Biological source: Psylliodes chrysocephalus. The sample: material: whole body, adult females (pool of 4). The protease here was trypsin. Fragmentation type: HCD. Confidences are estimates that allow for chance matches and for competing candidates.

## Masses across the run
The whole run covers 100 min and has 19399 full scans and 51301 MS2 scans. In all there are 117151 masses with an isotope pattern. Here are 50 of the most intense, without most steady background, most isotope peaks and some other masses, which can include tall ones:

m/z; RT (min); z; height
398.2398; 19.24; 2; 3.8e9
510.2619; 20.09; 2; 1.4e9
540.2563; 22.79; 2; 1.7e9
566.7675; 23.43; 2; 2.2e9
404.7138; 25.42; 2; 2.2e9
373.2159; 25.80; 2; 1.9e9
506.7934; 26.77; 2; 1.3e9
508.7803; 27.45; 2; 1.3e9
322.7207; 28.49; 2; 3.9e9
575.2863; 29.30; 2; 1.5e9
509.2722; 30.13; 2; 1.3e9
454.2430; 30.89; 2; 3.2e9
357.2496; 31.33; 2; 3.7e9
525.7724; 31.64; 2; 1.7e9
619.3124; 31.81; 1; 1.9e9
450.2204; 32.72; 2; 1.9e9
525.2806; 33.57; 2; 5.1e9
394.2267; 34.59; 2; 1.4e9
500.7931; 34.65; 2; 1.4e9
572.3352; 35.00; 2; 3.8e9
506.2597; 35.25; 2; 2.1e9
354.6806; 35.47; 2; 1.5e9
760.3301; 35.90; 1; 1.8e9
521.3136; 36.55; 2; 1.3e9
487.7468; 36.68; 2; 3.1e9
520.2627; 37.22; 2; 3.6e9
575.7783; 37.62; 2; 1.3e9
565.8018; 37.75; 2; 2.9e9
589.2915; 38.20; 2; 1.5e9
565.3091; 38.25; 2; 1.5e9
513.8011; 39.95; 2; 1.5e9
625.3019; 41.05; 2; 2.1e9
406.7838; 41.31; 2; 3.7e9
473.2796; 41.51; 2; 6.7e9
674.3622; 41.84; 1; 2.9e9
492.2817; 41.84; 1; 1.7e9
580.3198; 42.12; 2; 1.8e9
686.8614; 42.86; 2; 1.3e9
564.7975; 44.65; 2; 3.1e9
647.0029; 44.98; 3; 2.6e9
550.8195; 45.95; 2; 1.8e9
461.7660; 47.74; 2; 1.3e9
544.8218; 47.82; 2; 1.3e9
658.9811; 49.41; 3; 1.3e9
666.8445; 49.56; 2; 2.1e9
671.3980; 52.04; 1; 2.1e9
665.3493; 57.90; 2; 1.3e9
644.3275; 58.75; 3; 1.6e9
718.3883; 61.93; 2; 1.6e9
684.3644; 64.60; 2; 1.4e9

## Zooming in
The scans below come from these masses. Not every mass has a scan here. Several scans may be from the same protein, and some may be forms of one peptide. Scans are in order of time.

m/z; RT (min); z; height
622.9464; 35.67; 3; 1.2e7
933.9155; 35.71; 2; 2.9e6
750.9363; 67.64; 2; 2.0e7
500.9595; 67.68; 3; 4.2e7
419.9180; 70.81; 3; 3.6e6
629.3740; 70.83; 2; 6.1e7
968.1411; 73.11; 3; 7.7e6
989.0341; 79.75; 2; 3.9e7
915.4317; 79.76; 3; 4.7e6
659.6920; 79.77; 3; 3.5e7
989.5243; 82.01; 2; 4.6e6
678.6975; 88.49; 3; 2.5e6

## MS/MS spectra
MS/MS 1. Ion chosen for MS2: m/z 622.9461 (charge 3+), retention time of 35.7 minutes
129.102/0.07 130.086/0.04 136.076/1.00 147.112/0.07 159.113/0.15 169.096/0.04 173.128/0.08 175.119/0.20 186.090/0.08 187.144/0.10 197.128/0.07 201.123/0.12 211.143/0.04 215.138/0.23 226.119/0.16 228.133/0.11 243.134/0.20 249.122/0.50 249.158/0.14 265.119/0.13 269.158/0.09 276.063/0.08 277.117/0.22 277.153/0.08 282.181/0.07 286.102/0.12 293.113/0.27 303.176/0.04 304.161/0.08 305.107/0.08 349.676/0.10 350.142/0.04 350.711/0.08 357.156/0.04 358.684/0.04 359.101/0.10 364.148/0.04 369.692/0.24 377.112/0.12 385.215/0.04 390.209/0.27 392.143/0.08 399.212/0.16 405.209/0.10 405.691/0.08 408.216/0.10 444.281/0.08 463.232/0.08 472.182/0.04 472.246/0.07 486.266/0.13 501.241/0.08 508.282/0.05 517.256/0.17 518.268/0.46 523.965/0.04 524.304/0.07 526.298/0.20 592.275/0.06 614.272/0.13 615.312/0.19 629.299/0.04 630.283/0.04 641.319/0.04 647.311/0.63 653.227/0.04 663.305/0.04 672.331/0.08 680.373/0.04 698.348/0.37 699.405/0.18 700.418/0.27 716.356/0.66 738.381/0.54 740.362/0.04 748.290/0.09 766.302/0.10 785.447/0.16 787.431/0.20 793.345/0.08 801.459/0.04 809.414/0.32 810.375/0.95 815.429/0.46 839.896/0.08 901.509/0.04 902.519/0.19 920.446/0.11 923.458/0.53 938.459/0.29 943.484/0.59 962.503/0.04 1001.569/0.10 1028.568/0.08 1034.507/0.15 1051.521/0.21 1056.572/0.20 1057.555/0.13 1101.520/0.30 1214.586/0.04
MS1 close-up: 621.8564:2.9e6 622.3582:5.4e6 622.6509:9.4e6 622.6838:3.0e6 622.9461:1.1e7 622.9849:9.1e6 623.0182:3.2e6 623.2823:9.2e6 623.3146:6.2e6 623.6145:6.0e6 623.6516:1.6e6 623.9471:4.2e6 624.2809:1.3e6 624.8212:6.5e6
Putative IDs:
1) FEDC(cam)TLYEAPDHLEK [99%]
Protein: NADH dehydrogenase [ubiquinone] 1 beta subcomplex subunit 10 (PSYICH_LOCUS9742, A0A9P0D1Q4)
Peak assignments: 129.102: y(1)-18; 130.086: y(1)-17; 136.076: imm. Y; 147.112: y(1); 249.122: a(2); 277.117: b(2); 359.101: int(DC(cam)T-18); 364.148: a(3); 369.692: y(6)^2+; 377.112: int(DC(cam)T); 392.143: b(3); 405.209: y(7)^2+; 463.232: int(PDHL); 508.282: y(4)-18; 526.298: y(4); 592.275: int(PDHLE); 641.319: y(5); 653.227: b(5); 738.381: y(6); 748.290: b(6)-18; 766.302: b(6); 809.414: y(7); 920.446: y(8)-18; 938.459: y(8); 1101.520: y(9); 1214.586: y(10)
Another precursor seems to contribute: TRLDETVQLYEQSQR/3 at m/z 622.65, with 175.119: y(1); 303.176: y(2); 390.209: y(3); 486.266: b(4); 518.268: y(4); 615.312: b(5); 647.311: y(5); 716.356: b(6); 810.375: y(6); 815.429: b(7); 923.458: y(7); 943.484: b(8); 1056.572: b(9)

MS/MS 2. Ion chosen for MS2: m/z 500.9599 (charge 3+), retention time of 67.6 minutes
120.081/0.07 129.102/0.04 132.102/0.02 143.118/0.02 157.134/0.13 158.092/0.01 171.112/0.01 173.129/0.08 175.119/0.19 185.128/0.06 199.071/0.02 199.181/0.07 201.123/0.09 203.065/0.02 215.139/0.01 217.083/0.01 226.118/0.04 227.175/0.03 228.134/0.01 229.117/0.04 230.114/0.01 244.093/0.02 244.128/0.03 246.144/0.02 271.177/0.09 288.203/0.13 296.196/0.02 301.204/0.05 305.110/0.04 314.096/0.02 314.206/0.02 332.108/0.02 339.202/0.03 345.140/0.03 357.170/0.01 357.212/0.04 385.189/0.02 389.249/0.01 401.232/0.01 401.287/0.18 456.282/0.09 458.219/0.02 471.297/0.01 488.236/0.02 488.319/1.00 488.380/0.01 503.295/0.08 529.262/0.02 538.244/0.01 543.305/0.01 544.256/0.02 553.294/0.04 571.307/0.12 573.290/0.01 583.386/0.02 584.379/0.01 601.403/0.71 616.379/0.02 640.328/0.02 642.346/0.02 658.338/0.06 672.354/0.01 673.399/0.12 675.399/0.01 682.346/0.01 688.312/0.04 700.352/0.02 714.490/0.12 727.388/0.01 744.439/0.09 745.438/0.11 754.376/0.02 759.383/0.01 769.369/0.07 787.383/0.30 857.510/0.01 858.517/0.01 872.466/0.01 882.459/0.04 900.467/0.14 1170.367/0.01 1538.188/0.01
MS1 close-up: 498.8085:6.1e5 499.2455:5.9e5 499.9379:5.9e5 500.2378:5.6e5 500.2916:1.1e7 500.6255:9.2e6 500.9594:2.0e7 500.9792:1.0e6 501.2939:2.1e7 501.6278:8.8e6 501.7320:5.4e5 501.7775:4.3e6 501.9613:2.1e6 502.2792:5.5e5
Putative IDs:
1) DKLVDSEILSILR [99%]
Protein: NADH dehydrogenase [ubiquinone] 1 beta subcomplex subunit 10 (PSYICH_LOCUS9742, A0A9P0D1Q4)
Peak assignments: 158.092: y(1)-17; 173.129: int(LS-28); 175.119: y(1); 199.071: int(SE-18); 199.181: int(IL-28); 201.123: int(LS); 203.065: int(DS); 217.083: int(SE); 226.118: b(2)-18; 227.175: int(IL); 244.128: b(2); 271.177: y(2)-17; 288.203: y(2); 296.196: int(ILS-18); 301.204: y(5)^2+; 314.096: int(DSE-18); 314.206: int(ILS); 332.108: int(DSE); 339.202: b(3)-18; 357.212: b(3); 385.189: b(7)-18^2+; 401.287: y(3); 456.282: b(4); 471.297: y(4)-17; 488.319: y(4); 553.294: b(5)-18; 571.307: b(5); 584.379: y(5)-17; 601.403: y(5); 640.328: b(6)-18; 658.338: b(6); 714.490: y(6); 759.383: a(7); 769.369: b(7)-18; 787.383: b(7); 872.466: a(8); 882.459: b(8)-18; 900.467: b(8)

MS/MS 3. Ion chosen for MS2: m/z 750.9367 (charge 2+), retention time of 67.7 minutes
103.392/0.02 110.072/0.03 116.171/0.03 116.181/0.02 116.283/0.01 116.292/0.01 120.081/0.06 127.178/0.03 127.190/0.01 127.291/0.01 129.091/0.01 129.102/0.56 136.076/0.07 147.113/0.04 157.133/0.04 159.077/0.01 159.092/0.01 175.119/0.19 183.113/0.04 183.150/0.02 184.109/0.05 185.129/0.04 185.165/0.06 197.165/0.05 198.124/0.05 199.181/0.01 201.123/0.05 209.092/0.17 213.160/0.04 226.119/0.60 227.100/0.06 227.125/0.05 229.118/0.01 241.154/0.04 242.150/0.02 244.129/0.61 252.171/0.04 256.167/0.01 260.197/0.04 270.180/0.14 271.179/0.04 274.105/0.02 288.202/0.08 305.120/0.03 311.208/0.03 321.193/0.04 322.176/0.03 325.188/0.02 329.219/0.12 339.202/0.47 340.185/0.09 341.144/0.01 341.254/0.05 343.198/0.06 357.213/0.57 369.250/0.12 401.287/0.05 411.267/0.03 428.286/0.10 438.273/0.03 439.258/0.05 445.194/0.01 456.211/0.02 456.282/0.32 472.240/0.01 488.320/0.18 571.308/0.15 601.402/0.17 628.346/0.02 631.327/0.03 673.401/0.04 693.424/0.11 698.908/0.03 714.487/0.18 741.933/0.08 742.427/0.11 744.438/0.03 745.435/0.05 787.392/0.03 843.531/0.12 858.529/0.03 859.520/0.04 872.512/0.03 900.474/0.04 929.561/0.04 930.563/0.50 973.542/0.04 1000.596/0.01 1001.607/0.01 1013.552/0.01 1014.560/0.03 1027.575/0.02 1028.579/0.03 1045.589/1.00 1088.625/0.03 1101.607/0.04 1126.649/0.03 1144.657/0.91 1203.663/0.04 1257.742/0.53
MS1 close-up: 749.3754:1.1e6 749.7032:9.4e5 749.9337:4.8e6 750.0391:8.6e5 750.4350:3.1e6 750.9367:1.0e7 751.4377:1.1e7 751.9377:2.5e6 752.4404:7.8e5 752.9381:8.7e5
Same neutral mass as scan 2, in a different charge state and at about the same time. Recurring here: that scan's b(5), b(8), y(1), y(2), y(3), y(4), y(5) and y(6).
Putative IDs:
1) DKLVDSEILSILR [99%]
Protein: NADH dehydrogenase [ubiquinone] 1 beta subcomplex subunit 10 (PSYICH_LOCUS9742, A0A9P0D1Q4)
Peak assignments: 175.119: y(1); 183.113: int(LS-18); 185.165: int(LV-28); 201.123: int(LS); 213.160: int(LV); 226.119: b(2)-18; 227.100: b(2)-17; 244.129: b(2); 271.179: y(2)-17; 288.202: y(2); 329.219: a(3); 339.202: b(3)-18; 340.185: b(3)-17; 341.254: int(KLV); 357.213: b(3); 401.287: y(3); 428.286: a(4); 438.273: b(4)-18; 439.258: b(4)-17; 445.194: int(DSEI); 456.282: b(4); 488.320: y(4); 571.308: b(5); 601.402: y(5); 693.424: y(12)^2+; 714.487: y(6); 741.933: parent-18^2+; 742.427: parent-17^2+; 843.531: y(7); 900.474: b(8); 930.563: y(8); 1013.552: b(9); 1027.575: y(9)-18; 1028.579: y(9)-18 iso1; 1045.589: y(9); 1126.649: y(10)-18; 1144.657: y(10); 1257.742: y(11)

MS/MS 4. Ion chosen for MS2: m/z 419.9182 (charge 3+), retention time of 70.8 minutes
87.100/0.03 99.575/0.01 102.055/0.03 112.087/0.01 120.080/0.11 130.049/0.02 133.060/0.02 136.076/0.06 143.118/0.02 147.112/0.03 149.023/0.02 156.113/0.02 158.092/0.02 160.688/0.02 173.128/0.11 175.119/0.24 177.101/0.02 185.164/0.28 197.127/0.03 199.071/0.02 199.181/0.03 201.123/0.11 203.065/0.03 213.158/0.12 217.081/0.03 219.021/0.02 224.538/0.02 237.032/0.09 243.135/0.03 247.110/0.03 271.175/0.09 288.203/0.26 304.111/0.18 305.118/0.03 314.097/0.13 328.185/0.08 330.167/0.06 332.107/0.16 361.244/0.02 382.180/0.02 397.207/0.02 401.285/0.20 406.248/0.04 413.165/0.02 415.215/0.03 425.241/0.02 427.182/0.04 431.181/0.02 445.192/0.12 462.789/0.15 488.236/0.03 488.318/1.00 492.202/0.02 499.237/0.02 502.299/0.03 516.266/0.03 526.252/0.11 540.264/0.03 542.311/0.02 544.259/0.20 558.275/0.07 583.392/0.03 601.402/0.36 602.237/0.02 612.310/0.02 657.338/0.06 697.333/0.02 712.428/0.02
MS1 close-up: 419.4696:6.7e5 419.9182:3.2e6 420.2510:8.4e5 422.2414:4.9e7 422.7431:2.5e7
Against scan 2, the neutral mass is about 243.13 Da lighter. Recurring here: that scan's y(1), y(2), y(3), y(4) and y(5). Moved by the same mass: scan 2's b(4) to 213.158 (b(2) here), b(5) to 328.185 (b(3) here), b(6) to 415.215 (b(4) here), b(7) to 544.259 (b(5) here), b(8) to 657.338 (b(6) here).
Putative IDs:
1) LVDSEILSILR [99%]
Protein: NADH dehydrogenase [ubiquinone] 1 beta subcomplex subunit 10 (PSYICH_LOCUS9742, A0A9P0D1Q4)
Peak assignments: 102.055: imm. E; 112.087: imm. R-17; 158.092: y(1)-17; 173.128: int(LS-28); 175.119: y(1); 185.164: a(2); 199.071: int(SE-18); 201.123: int(LS); 203.065: int(DS); 213.158: b(2); 217.081: int(SE); 243.135: int(EI); 271.175: y(2)-17; 288.203: y(2); 314.097: int(DSE-18); 328.185: b(3); 330.167: int(SEI); 332.107: int(DSE); 397.207: b(4)-18; 401.285: y(3); 415.215: b(4); 445.192: int(DSEI); 488.318: y(4); 516.266: a(5); 526.252: b(5)-18; 544.259: b(5); 583.392: y(5)-18; 601.402: y(5); 657.338: b(6)

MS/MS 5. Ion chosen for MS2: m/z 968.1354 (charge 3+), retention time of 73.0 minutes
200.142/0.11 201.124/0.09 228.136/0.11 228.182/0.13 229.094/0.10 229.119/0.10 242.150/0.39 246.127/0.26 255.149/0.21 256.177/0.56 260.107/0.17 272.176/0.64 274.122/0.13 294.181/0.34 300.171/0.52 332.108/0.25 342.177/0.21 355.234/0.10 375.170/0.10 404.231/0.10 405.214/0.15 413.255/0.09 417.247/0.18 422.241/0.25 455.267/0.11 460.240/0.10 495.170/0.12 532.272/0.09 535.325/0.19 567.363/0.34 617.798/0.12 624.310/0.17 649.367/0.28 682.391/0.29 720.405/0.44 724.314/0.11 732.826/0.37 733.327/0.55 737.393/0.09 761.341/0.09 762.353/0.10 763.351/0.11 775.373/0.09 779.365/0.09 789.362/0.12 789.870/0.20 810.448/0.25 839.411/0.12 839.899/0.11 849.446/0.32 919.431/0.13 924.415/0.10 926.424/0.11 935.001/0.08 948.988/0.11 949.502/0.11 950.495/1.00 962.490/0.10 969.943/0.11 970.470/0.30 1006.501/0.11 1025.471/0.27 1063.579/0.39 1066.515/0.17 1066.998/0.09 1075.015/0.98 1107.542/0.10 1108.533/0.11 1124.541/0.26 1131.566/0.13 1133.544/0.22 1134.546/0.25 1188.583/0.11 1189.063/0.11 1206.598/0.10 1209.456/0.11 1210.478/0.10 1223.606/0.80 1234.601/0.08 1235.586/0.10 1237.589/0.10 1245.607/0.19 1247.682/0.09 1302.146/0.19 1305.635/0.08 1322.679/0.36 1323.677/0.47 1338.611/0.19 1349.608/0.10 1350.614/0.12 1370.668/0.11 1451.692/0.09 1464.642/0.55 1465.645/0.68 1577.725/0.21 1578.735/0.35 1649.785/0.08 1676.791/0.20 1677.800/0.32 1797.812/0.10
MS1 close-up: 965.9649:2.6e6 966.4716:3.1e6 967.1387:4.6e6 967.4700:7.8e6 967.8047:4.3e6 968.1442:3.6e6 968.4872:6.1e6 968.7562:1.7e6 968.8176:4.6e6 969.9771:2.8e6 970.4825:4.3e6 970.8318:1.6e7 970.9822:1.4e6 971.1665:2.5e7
Putative IDs:
1) RVPTIDQC(cam)YTDDIVC(cam)ITEANLQFK with an M+3 precursor [99%]
Protein: NADH dehydrogenase [ubiquinone] 1 beta subcomplex subunit 10 (PSYICH_LOCUS9742, A0A9P0D1Q4)
Peak assignments: 200.142: int(NL-28); 201.124: int(ID-28); 228.136: int(NL); 228.182: a(2); 229.119: int(ID); 242.150: int(LQ); 246.127: int(C(cam)I-28); 256.177: b(2); 260.107: int(VC(cam)); 274.122: int(C(cam)I); 294.181: y(2); 332.108: int(TDD); 375.170: int(C(cam)IT); 404.231: y(3)-18; 405.214: y(3)-17; 422.241: y(3); 495.170: int(YTDD); 535.325: y(4); 567.363: b(5); 617.798: b(10)^2+; 649.367: y(5); 682.391: b(6); 720.405: y(6); 724.314: b(12)-17^2+; 732.826: b(12)^2+; 733.327: b(12)^2+ iso1; 789.362: b(13)^2+; 789.870: b(13)^2+ iso1; 810.448: b(7); 849.446: y(7); 950.495: y(8); 970.470: b(8); 1063.579: y(9); 1133.544: b(9); 1134.546: b(9) iso1; 1206.598: a(10); 1223.606: y(10); 1234.601: b(10); 1322.679: y(11); 1323.677: y(11) iso1; 1349.608: b(11); 1350.614: b(11) iso1; 1464.642: b(12); 1465.645: b(12) iso1; 1577.725: b(13); 1578.735: b(13) iso1; 1676.791: b(14); 1677.800: b(14) iso1

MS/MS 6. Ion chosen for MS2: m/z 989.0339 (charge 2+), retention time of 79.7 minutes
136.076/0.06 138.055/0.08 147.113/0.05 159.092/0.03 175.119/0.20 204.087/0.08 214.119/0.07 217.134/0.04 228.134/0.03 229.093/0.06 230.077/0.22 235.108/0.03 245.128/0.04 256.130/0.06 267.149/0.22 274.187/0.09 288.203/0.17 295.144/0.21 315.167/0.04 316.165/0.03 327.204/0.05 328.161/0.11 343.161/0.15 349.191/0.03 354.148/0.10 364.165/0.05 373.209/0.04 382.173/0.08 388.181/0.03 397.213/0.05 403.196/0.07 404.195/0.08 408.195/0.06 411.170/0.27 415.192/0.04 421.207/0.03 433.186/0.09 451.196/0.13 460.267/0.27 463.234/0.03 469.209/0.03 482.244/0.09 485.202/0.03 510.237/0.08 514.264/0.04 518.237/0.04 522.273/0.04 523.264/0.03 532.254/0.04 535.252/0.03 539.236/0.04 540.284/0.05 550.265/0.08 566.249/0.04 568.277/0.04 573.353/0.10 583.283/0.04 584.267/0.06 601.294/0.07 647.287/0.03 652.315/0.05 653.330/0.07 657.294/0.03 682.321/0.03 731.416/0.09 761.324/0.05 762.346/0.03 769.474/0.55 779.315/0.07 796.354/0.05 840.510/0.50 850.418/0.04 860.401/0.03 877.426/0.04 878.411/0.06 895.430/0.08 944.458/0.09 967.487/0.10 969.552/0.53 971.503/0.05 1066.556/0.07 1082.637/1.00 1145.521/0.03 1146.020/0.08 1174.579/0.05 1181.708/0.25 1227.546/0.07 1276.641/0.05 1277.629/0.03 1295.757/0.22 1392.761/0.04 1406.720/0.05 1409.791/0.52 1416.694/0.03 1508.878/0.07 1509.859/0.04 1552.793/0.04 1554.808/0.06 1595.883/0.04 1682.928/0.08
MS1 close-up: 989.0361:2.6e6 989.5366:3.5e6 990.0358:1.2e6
Putative IDs:
1) FFSSVNNVLEAPVIWVR [99%]
Protein: NADH dehydrogenase [ubiquinone] 1 beta subcomplex subunit 10 (PSYICH_LOCUS9742, A0A9P0D1Q4)
Peak assignments: 159.092: imm. W; 175.119: y(1); 214.119: int(VN); 229.093: int(NN); 235.108: int(FS); 267.149: a(2); 274.187: y(2); 295.144: b(2); 327.204: int(NVL); 328.161: int(VNN); 364.165: b(3)-18; 382.173: b(3); 388.181: int(SSVN); 415.192: int(SVNN); 421.207: int(FSSV); 451.196: b(4)-18; 460.267: y(3); 469.209: b(4); 540.284: a(5); 550.265: b(5)-18; 568.277: b(5); 573.353: y(4); 682.321: b(6); 769.474: y(6); 840.510: y(7); 877.426: b(8)-18; 878.411: b(8)-17; 895.430: b(8); 969.552: y(8); 1082.637: y(9); 1181.708: y(10); 1295.757: y(11); 1392.761: y(12)-17; 1409.791: y(12); 1595.883: y(14); 1682.928: y(15)

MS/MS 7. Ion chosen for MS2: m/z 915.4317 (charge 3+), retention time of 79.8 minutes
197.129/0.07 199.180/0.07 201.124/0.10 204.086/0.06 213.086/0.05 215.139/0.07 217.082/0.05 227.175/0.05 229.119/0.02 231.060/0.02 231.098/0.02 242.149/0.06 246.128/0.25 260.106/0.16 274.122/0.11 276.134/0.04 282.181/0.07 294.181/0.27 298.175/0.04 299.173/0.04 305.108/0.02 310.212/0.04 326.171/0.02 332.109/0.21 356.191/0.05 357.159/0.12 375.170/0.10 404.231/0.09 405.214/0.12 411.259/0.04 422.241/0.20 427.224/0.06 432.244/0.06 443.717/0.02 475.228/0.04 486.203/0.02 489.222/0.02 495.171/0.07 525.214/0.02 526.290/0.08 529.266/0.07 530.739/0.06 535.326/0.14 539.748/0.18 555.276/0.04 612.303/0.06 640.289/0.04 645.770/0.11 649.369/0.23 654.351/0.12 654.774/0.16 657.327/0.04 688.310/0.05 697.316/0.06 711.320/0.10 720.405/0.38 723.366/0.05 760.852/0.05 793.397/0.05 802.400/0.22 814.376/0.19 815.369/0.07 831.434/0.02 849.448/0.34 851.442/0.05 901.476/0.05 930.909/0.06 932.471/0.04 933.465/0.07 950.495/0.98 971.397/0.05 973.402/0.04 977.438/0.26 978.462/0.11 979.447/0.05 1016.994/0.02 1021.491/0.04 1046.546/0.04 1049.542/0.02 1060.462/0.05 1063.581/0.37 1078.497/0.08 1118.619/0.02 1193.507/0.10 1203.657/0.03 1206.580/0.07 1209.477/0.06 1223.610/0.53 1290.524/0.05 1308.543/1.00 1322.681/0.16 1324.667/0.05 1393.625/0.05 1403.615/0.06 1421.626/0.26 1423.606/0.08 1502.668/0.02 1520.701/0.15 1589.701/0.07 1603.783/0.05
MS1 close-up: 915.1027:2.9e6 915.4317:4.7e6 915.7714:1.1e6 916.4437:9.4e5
Putative IDs:
1) VPTIDQC(cam)YTDDIVC(cam)ITEANLQFK with an M+1 precursor [80%]
2) PVTIDQC(cam)YTDDIVC(cam)ITEANLQFK with an M+1 precursor [5%]
The order of two neighbouring residues is in doubt.
Protein: NADH dehydrogenase [ubiquinone] 1 beta subcomplex subunit 10 (PSYICH_LOCUS9742, A0A9P0D1Q4), if the peptide is right
Peak assignments, taking the likeliest candidate: 197.129: b(2); 201.124: int(ID-28); 213.086: int(TE-18); 215.139: int(TI); 217.082: int(TD); 229.119: int(ID); 231.060: int(DD); 231.098: int(TE); 242.149: int(LQ); 246.128: int(C(cam)I-28); 260.106: int(VC(cam)); 274.122: int(C(cam)I); 276.134: int(QF); 294.181: y(2); 298.175: b(3); 299.173: int(ANL); 332.109: int(TDD); 356.191: int(NLQ); 357.159: int(C(cam)IT-18); 375.170: int(C(cam)IT); 404.231: y(3)-18; 405.214: y(3)-17; 411.259: b(4); 422.241: y(3); 495.171: int(YTDD); 526.290: b(5); 535.326: y(4); 555.276: int(PTIDQ); 612.303: y(10)^2+; 649.369: y(5); 654.351: b(6); 720.405: y(6); 814.376: b(7); 831.434: y(7)-18; 849.448: y(7); 933.465: y(8)-17; 950.495: y(8); 977.438: b(8); 1046.546: y(9)-17; 1063.581: y(9); 1078.497: b(9); 1193.507: b(10); 1206.580: y(10)-17; 1223.610: y(10); 1290.524: b(11)-18; 1308.543: b(11); 1322.681: y(11); 1393.625: a(12); 1403.615: b(12)-18; 1421.626: b(12); 1520.701: b(13)

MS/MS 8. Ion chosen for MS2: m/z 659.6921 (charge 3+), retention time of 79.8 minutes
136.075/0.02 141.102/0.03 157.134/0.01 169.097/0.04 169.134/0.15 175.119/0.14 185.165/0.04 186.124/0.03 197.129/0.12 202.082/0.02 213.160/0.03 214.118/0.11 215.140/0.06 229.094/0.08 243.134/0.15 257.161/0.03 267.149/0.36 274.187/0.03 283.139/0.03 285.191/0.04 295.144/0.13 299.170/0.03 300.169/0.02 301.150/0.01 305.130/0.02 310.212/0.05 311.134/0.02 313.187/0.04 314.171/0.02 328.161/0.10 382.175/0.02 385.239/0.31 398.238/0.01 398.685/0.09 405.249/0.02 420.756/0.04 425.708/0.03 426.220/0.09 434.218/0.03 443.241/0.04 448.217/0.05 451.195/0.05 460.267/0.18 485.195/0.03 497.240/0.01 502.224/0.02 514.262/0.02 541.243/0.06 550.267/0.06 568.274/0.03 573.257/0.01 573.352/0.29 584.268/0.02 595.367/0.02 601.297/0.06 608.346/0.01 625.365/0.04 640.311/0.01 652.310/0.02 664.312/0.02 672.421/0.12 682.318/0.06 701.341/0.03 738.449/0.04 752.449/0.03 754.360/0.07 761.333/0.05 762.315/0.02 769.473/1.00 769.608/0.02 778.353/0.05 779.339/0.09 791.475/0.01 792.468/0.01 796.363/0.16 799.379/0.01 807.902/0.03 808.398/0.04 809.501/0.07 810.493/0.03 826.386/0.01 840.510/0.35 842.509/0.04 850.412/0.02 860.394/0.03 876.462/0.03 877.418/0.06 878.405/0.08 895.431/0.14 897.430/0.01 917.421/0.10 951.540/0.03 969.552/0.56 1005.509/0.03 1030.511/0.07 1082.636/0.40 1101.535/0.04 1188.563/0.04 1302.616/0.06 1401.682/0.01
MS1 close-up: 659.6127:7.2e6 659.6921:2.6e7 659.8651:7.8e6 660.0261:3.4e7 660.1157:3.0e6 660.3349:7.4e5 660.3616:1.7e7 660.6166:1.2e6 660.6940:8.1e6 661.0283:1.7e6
Same neutral mass as scan 6, in a different charge state and at about the same time. Recurring here: scan 6's y(1), y(2), y(3), y(4), y(6), y(7), y(8) and y(9).
Putative IDs:
1) FFSSVNNVLEAPVIWVR [99%]
Protein: NADH dehydrogenase [ubiquinone] 1 beta subcomplex subunit 10 (PSYICH_LOCUS9742, A0A9P0D1Q4)
Peak assignments: 141.102: int(AP-28); 169.097: int(AP); 169.134: int(PV-28); 175.119: y(1); 185.165: int(VL-28); 186.124: int(VN-28); 197.129: int(PV); 213.160: int(VL); 214.118: int(VN); 215.140: int(LE-28); 229.094: int(NN); 243.134: int(LE); 257.161: y(2)-17; 267.149: a(2); 274.187: y(2); 283.139: int(SVN-18); 295.144: b(2); 300.169: int(IW); 301.150: int(SVN); 310.212: int(PVI); 314.171: int(LEA); 328.161: int(VNN); 382.175: b(3); 385.239: y(6)^2+; 420.756: y(7)^2+; 443.241: y(3)-17; 451.195: b(4)-18; 460.267: y(3); 550.267: b(5)-18; 568.274: b(5); 573.352: y(4); 664.312: b(6)-18; 672.421: y(5); 682.318: b(6); 752.449: y(6)-17; 769.473: y(6); 778.353: b(7)-18; 779.339: b(7)-17; 796.363: b(7); 840.510: y(7); 877.418: b(8)-18; 878.405: b(8)-17; 895.431: b(8); 951.540: y(8)-18; 969.552: y(8); 1082.636: y(9)

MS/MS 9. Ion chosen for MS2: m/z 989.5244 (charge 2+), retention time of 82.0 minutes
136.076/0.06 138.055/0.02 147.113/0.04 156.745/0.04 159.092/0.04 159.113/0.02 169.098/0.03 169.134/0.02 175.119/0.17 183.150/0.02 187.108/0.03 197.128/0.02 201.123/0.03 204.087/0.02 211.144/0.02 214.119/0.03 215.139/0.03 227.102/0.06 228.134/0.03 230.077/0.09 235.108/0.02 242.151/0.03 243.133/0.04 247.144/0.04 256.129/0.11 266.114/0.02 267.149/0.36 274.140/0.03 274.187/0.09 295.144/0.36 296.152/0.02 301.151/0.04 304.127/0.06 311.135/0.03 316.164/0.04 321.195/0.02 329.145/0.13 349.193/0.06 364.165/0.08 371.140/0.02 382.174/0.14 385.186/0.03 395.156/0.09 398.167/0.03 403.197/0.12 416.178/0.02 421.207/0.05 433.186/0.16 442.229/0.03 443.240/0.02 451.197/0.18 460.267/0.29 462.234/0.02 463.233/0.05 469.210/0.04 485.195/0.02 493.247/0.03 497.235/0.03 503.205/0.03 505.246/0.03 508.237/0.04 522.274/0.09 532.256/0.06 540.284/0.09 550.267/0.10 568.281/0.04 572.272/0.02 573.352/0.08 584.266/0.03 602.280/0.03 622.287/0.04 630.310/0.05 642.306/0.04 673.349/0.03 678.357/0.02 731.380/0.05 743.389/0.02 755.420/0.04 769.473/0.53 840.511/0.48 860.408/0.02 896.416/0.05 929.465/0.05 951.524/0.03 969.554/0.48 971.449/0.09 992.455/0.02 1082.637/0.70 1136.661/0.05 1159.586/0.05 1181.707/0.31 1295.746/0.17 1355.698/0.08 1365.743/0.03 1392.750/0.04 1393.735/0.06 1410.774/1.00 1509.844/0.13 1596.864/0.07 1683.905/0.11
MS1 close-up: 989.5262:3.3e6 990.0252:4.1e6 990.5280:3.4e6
Against scan 8, this peptide measures about 0.98 Da heavier. Shared peaks include scan 8's y(1), y(2), y(3), y(4), y(6), y(7), y(8) and y(9). Moved by the same mass: that scan's b(8) to 896.416.
Putative IDs:
1) FFSSVN(deam)NVLEAPVIWVR [98%]
Protein: NADH dehydrogenase [ubiquinone] 1 beta subcomplex subunit 10 (PSYICH_LOCUS9742, A0A9P0D1Q4)
Peak assignments: 159.092: imm. W; 159.113: int(SV-28); 169.098: int(AP); 169.134: int(PV-28); 175.119: y(1); 187.108: int(SV); 197.128: int(PV); 214.119: int(NV); 215.139: int(LE-28); 230.077: int(N(deam)N); 235.108: int(FS); 243.133: int(LE); 256.129: int(SSV-18); 267.149: a(2); 274.140: int(SSV); 274.187: y(2); 295.144: b(2); 329.145: int(VN(deam)N); 364.165: b(3)-18; 382.174: b(3); 416.178: int(SVN(deam)N); 421.207: int(FSSV); 442.229: int(N(deam)NVL); 443.240: y(3)-17; 451.197: b(4)-18; 460.267: y(3); 469.210: b(4); 540.284: a(5); 550.267: b(5)-18; 568.281: b(5); 573.352: y(4); 755.420: y(13)^2+; 769.473: y(6); 840.511: y(7); 896.416: b(8); 969.554: y(8); 1082.637: y(9); 1181.707: y(10); 1295.746: y(11); 1410.774: y(12); 1509.844: y(13); 1596.864: y(14); 1683.905: y(15)

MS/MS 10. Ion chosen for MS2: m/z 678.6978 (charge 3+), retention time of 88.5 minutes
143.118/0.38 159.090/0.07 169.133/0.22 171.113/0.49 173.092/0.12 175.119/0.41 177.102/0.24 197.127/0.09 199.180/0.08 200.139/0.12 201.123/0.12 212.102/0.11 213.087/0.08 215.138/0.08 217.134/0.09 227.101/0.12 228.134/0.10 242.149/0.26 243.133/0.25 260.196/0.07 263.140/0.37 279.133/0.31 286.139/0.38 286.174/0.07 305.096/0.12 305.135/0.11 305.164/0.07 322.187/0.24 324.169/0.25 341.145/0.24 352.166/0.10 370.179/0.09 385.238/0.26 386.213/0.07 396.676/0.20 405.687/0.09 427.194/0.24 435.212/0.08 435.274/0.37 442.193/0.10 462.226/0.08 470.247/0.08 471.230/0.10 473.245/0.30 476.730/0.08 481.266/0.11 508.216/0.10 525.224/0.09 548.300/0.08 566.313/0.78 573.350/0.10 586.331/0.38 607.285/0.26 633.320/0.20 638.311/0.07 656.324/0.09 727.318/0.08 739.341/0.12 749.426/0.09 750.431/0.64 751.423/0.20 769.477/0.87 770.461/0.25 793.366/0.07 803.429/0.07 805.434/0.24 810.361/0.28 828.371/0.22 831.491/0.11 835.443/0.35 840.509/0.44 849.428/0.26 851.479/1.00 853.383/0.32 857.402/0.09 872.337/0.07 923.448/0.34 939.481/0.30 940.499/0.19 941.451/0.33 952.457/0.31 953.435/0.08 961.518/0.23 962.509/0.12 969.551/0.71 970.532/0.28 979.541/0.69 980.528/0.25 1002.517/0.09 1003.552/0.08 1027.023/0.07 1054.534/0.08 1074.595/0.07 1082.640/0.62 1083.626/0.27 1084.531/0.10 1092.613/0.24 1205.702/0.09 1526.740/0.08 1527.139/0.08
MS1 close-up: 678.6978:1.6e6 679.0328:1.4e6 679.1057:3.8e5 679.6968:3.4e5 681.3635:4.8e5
Against scan 8, the neutral mass is about 57.02 Da heavier. The peaks in common include scan 8's y(1), y(4), y(6), y(6)^2+, y(7), y(8) and y(9). Moved by the same mass: scan 8's b(2) to 352.166, b(6) to 739.341, b(7) to 853.383, b(8) to 952.457.
Putative IDs:
1) (cam)-FFSSVNNVLEAPVIWVR [50%]
2) none of these [50%]
Protein: NADH dehydrogenase [ubiquinone] 1 beta subcomplex subunit 10 (PSYICH_LOCUS9742, A0A9P0D1Q4), if the peptide is right
Peak assignments: 159.090: imm. W; 175.119: y(1); 177.102: a(1); 324.169: a(2); 352.166: b(2); 385.238: y(6)^2+; 508.216: b(4)-18; 573.350: y(4); 607.285: b(5)-18; 739.341: b(6); 769.477: y(6); 840.509: y(7); 853.383: b(7); 952.457: b(8); 969.551: y(8); 1082.640: y(9)

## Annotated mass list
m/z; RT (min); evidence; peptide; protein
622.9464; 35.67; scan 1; FEDC(cam)TLYEAPDHLEK; NADH dehydrogenase [ubiquinone] 1 beta subcomplex subunit 10 (A0A9P0D1Q4)
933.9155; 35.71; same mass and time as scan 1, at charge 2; FEDC(cam)TLYEAPDHLEK; NADH dehydrogenase [ubiquinone] 1 beta subcomplex subunit 10 (A0A9P0D1Q4)
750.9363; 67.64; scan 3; DKLVDSEILSILR; NADH dehydrogenase [ubiquinone] 1 beta subcomplex subunit 10 (A0A9P0D1Q4)
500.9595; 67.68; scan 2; DKLVDSEILSILR; NADH dehydrogenase [ubiquinone] 1 beta subcomplex subunit 10 (A0A9P0D1Q4)
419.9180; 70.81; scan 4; LVDSEILSILR; NADH dehydrogenase [ubiquinone] 1 beta subcomplex subunit 10 (A0A9P0D1Q4)
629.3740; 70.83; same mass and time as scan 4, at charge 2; LVDSEILSILR; NADH dehydrogenase [ubiquinone] 1 beta subcomplex subunit 10 (A0A9P0D1Q4)
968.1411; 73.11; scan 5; RVPTIDQC(cam)YTDDIVC(cam)ITEANLQFK with an M+3 precursor; NADH dehydrogenase [ubiquinone] 1 beta subcomplex subunit 10 (A0A9P0D1Q4)
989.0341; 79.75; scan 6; FFSSVNNVLEAPVIWVR; NADH dehydrogenase [ubiquinone] 1 beta subcomplex subunit 10 (A0A9P0D1Q4)
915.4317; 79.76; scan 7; VPTIDQC(cam)YTDDIVC(cam)ITEANLQFK with an M+1 precursor (uncertain); NADH dehydrogenase [ubiquinone] 1 beta subcomplex subunit 10 (A0A9P0D1Q4), if the peptide is right
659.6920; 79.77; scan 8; FFSSVNNVLEAPVIWVR; NADH dehydrogenase [ubiquinone] 1 beta subcomplex subunit 10 (A0A9P0D1Q4)
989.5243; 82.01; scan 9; FFSSVN(deam)NVLEAPVIWVR; NADH dehydrogenase [ubiquinone] 1 beta subcomplex subunit 10 (A0A9P0D1Q4)
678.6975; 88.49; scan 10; (cam)-FFSSVNNVLEAPVIWVR (uncertain); NADH dehydrogenase [ubiquinone] 1 beta subcomplex subunit 10 (A0A9P0D1Q4), if the peptide is right

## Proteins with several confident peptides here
- Scans 1, 2, 3, 4, 5, 6, 8 and 9: 5 peptides of NADH dehydrogenase [ubiquinone] 1 beta subcomplex subunit 10 (PSYICH_LOCUS9742, A0A9P0D1Q4). These scans cover residues 14-30, 50-73, 75-87 and 90-104 of its 159 residues. Scans 7 and 10 may belong here too.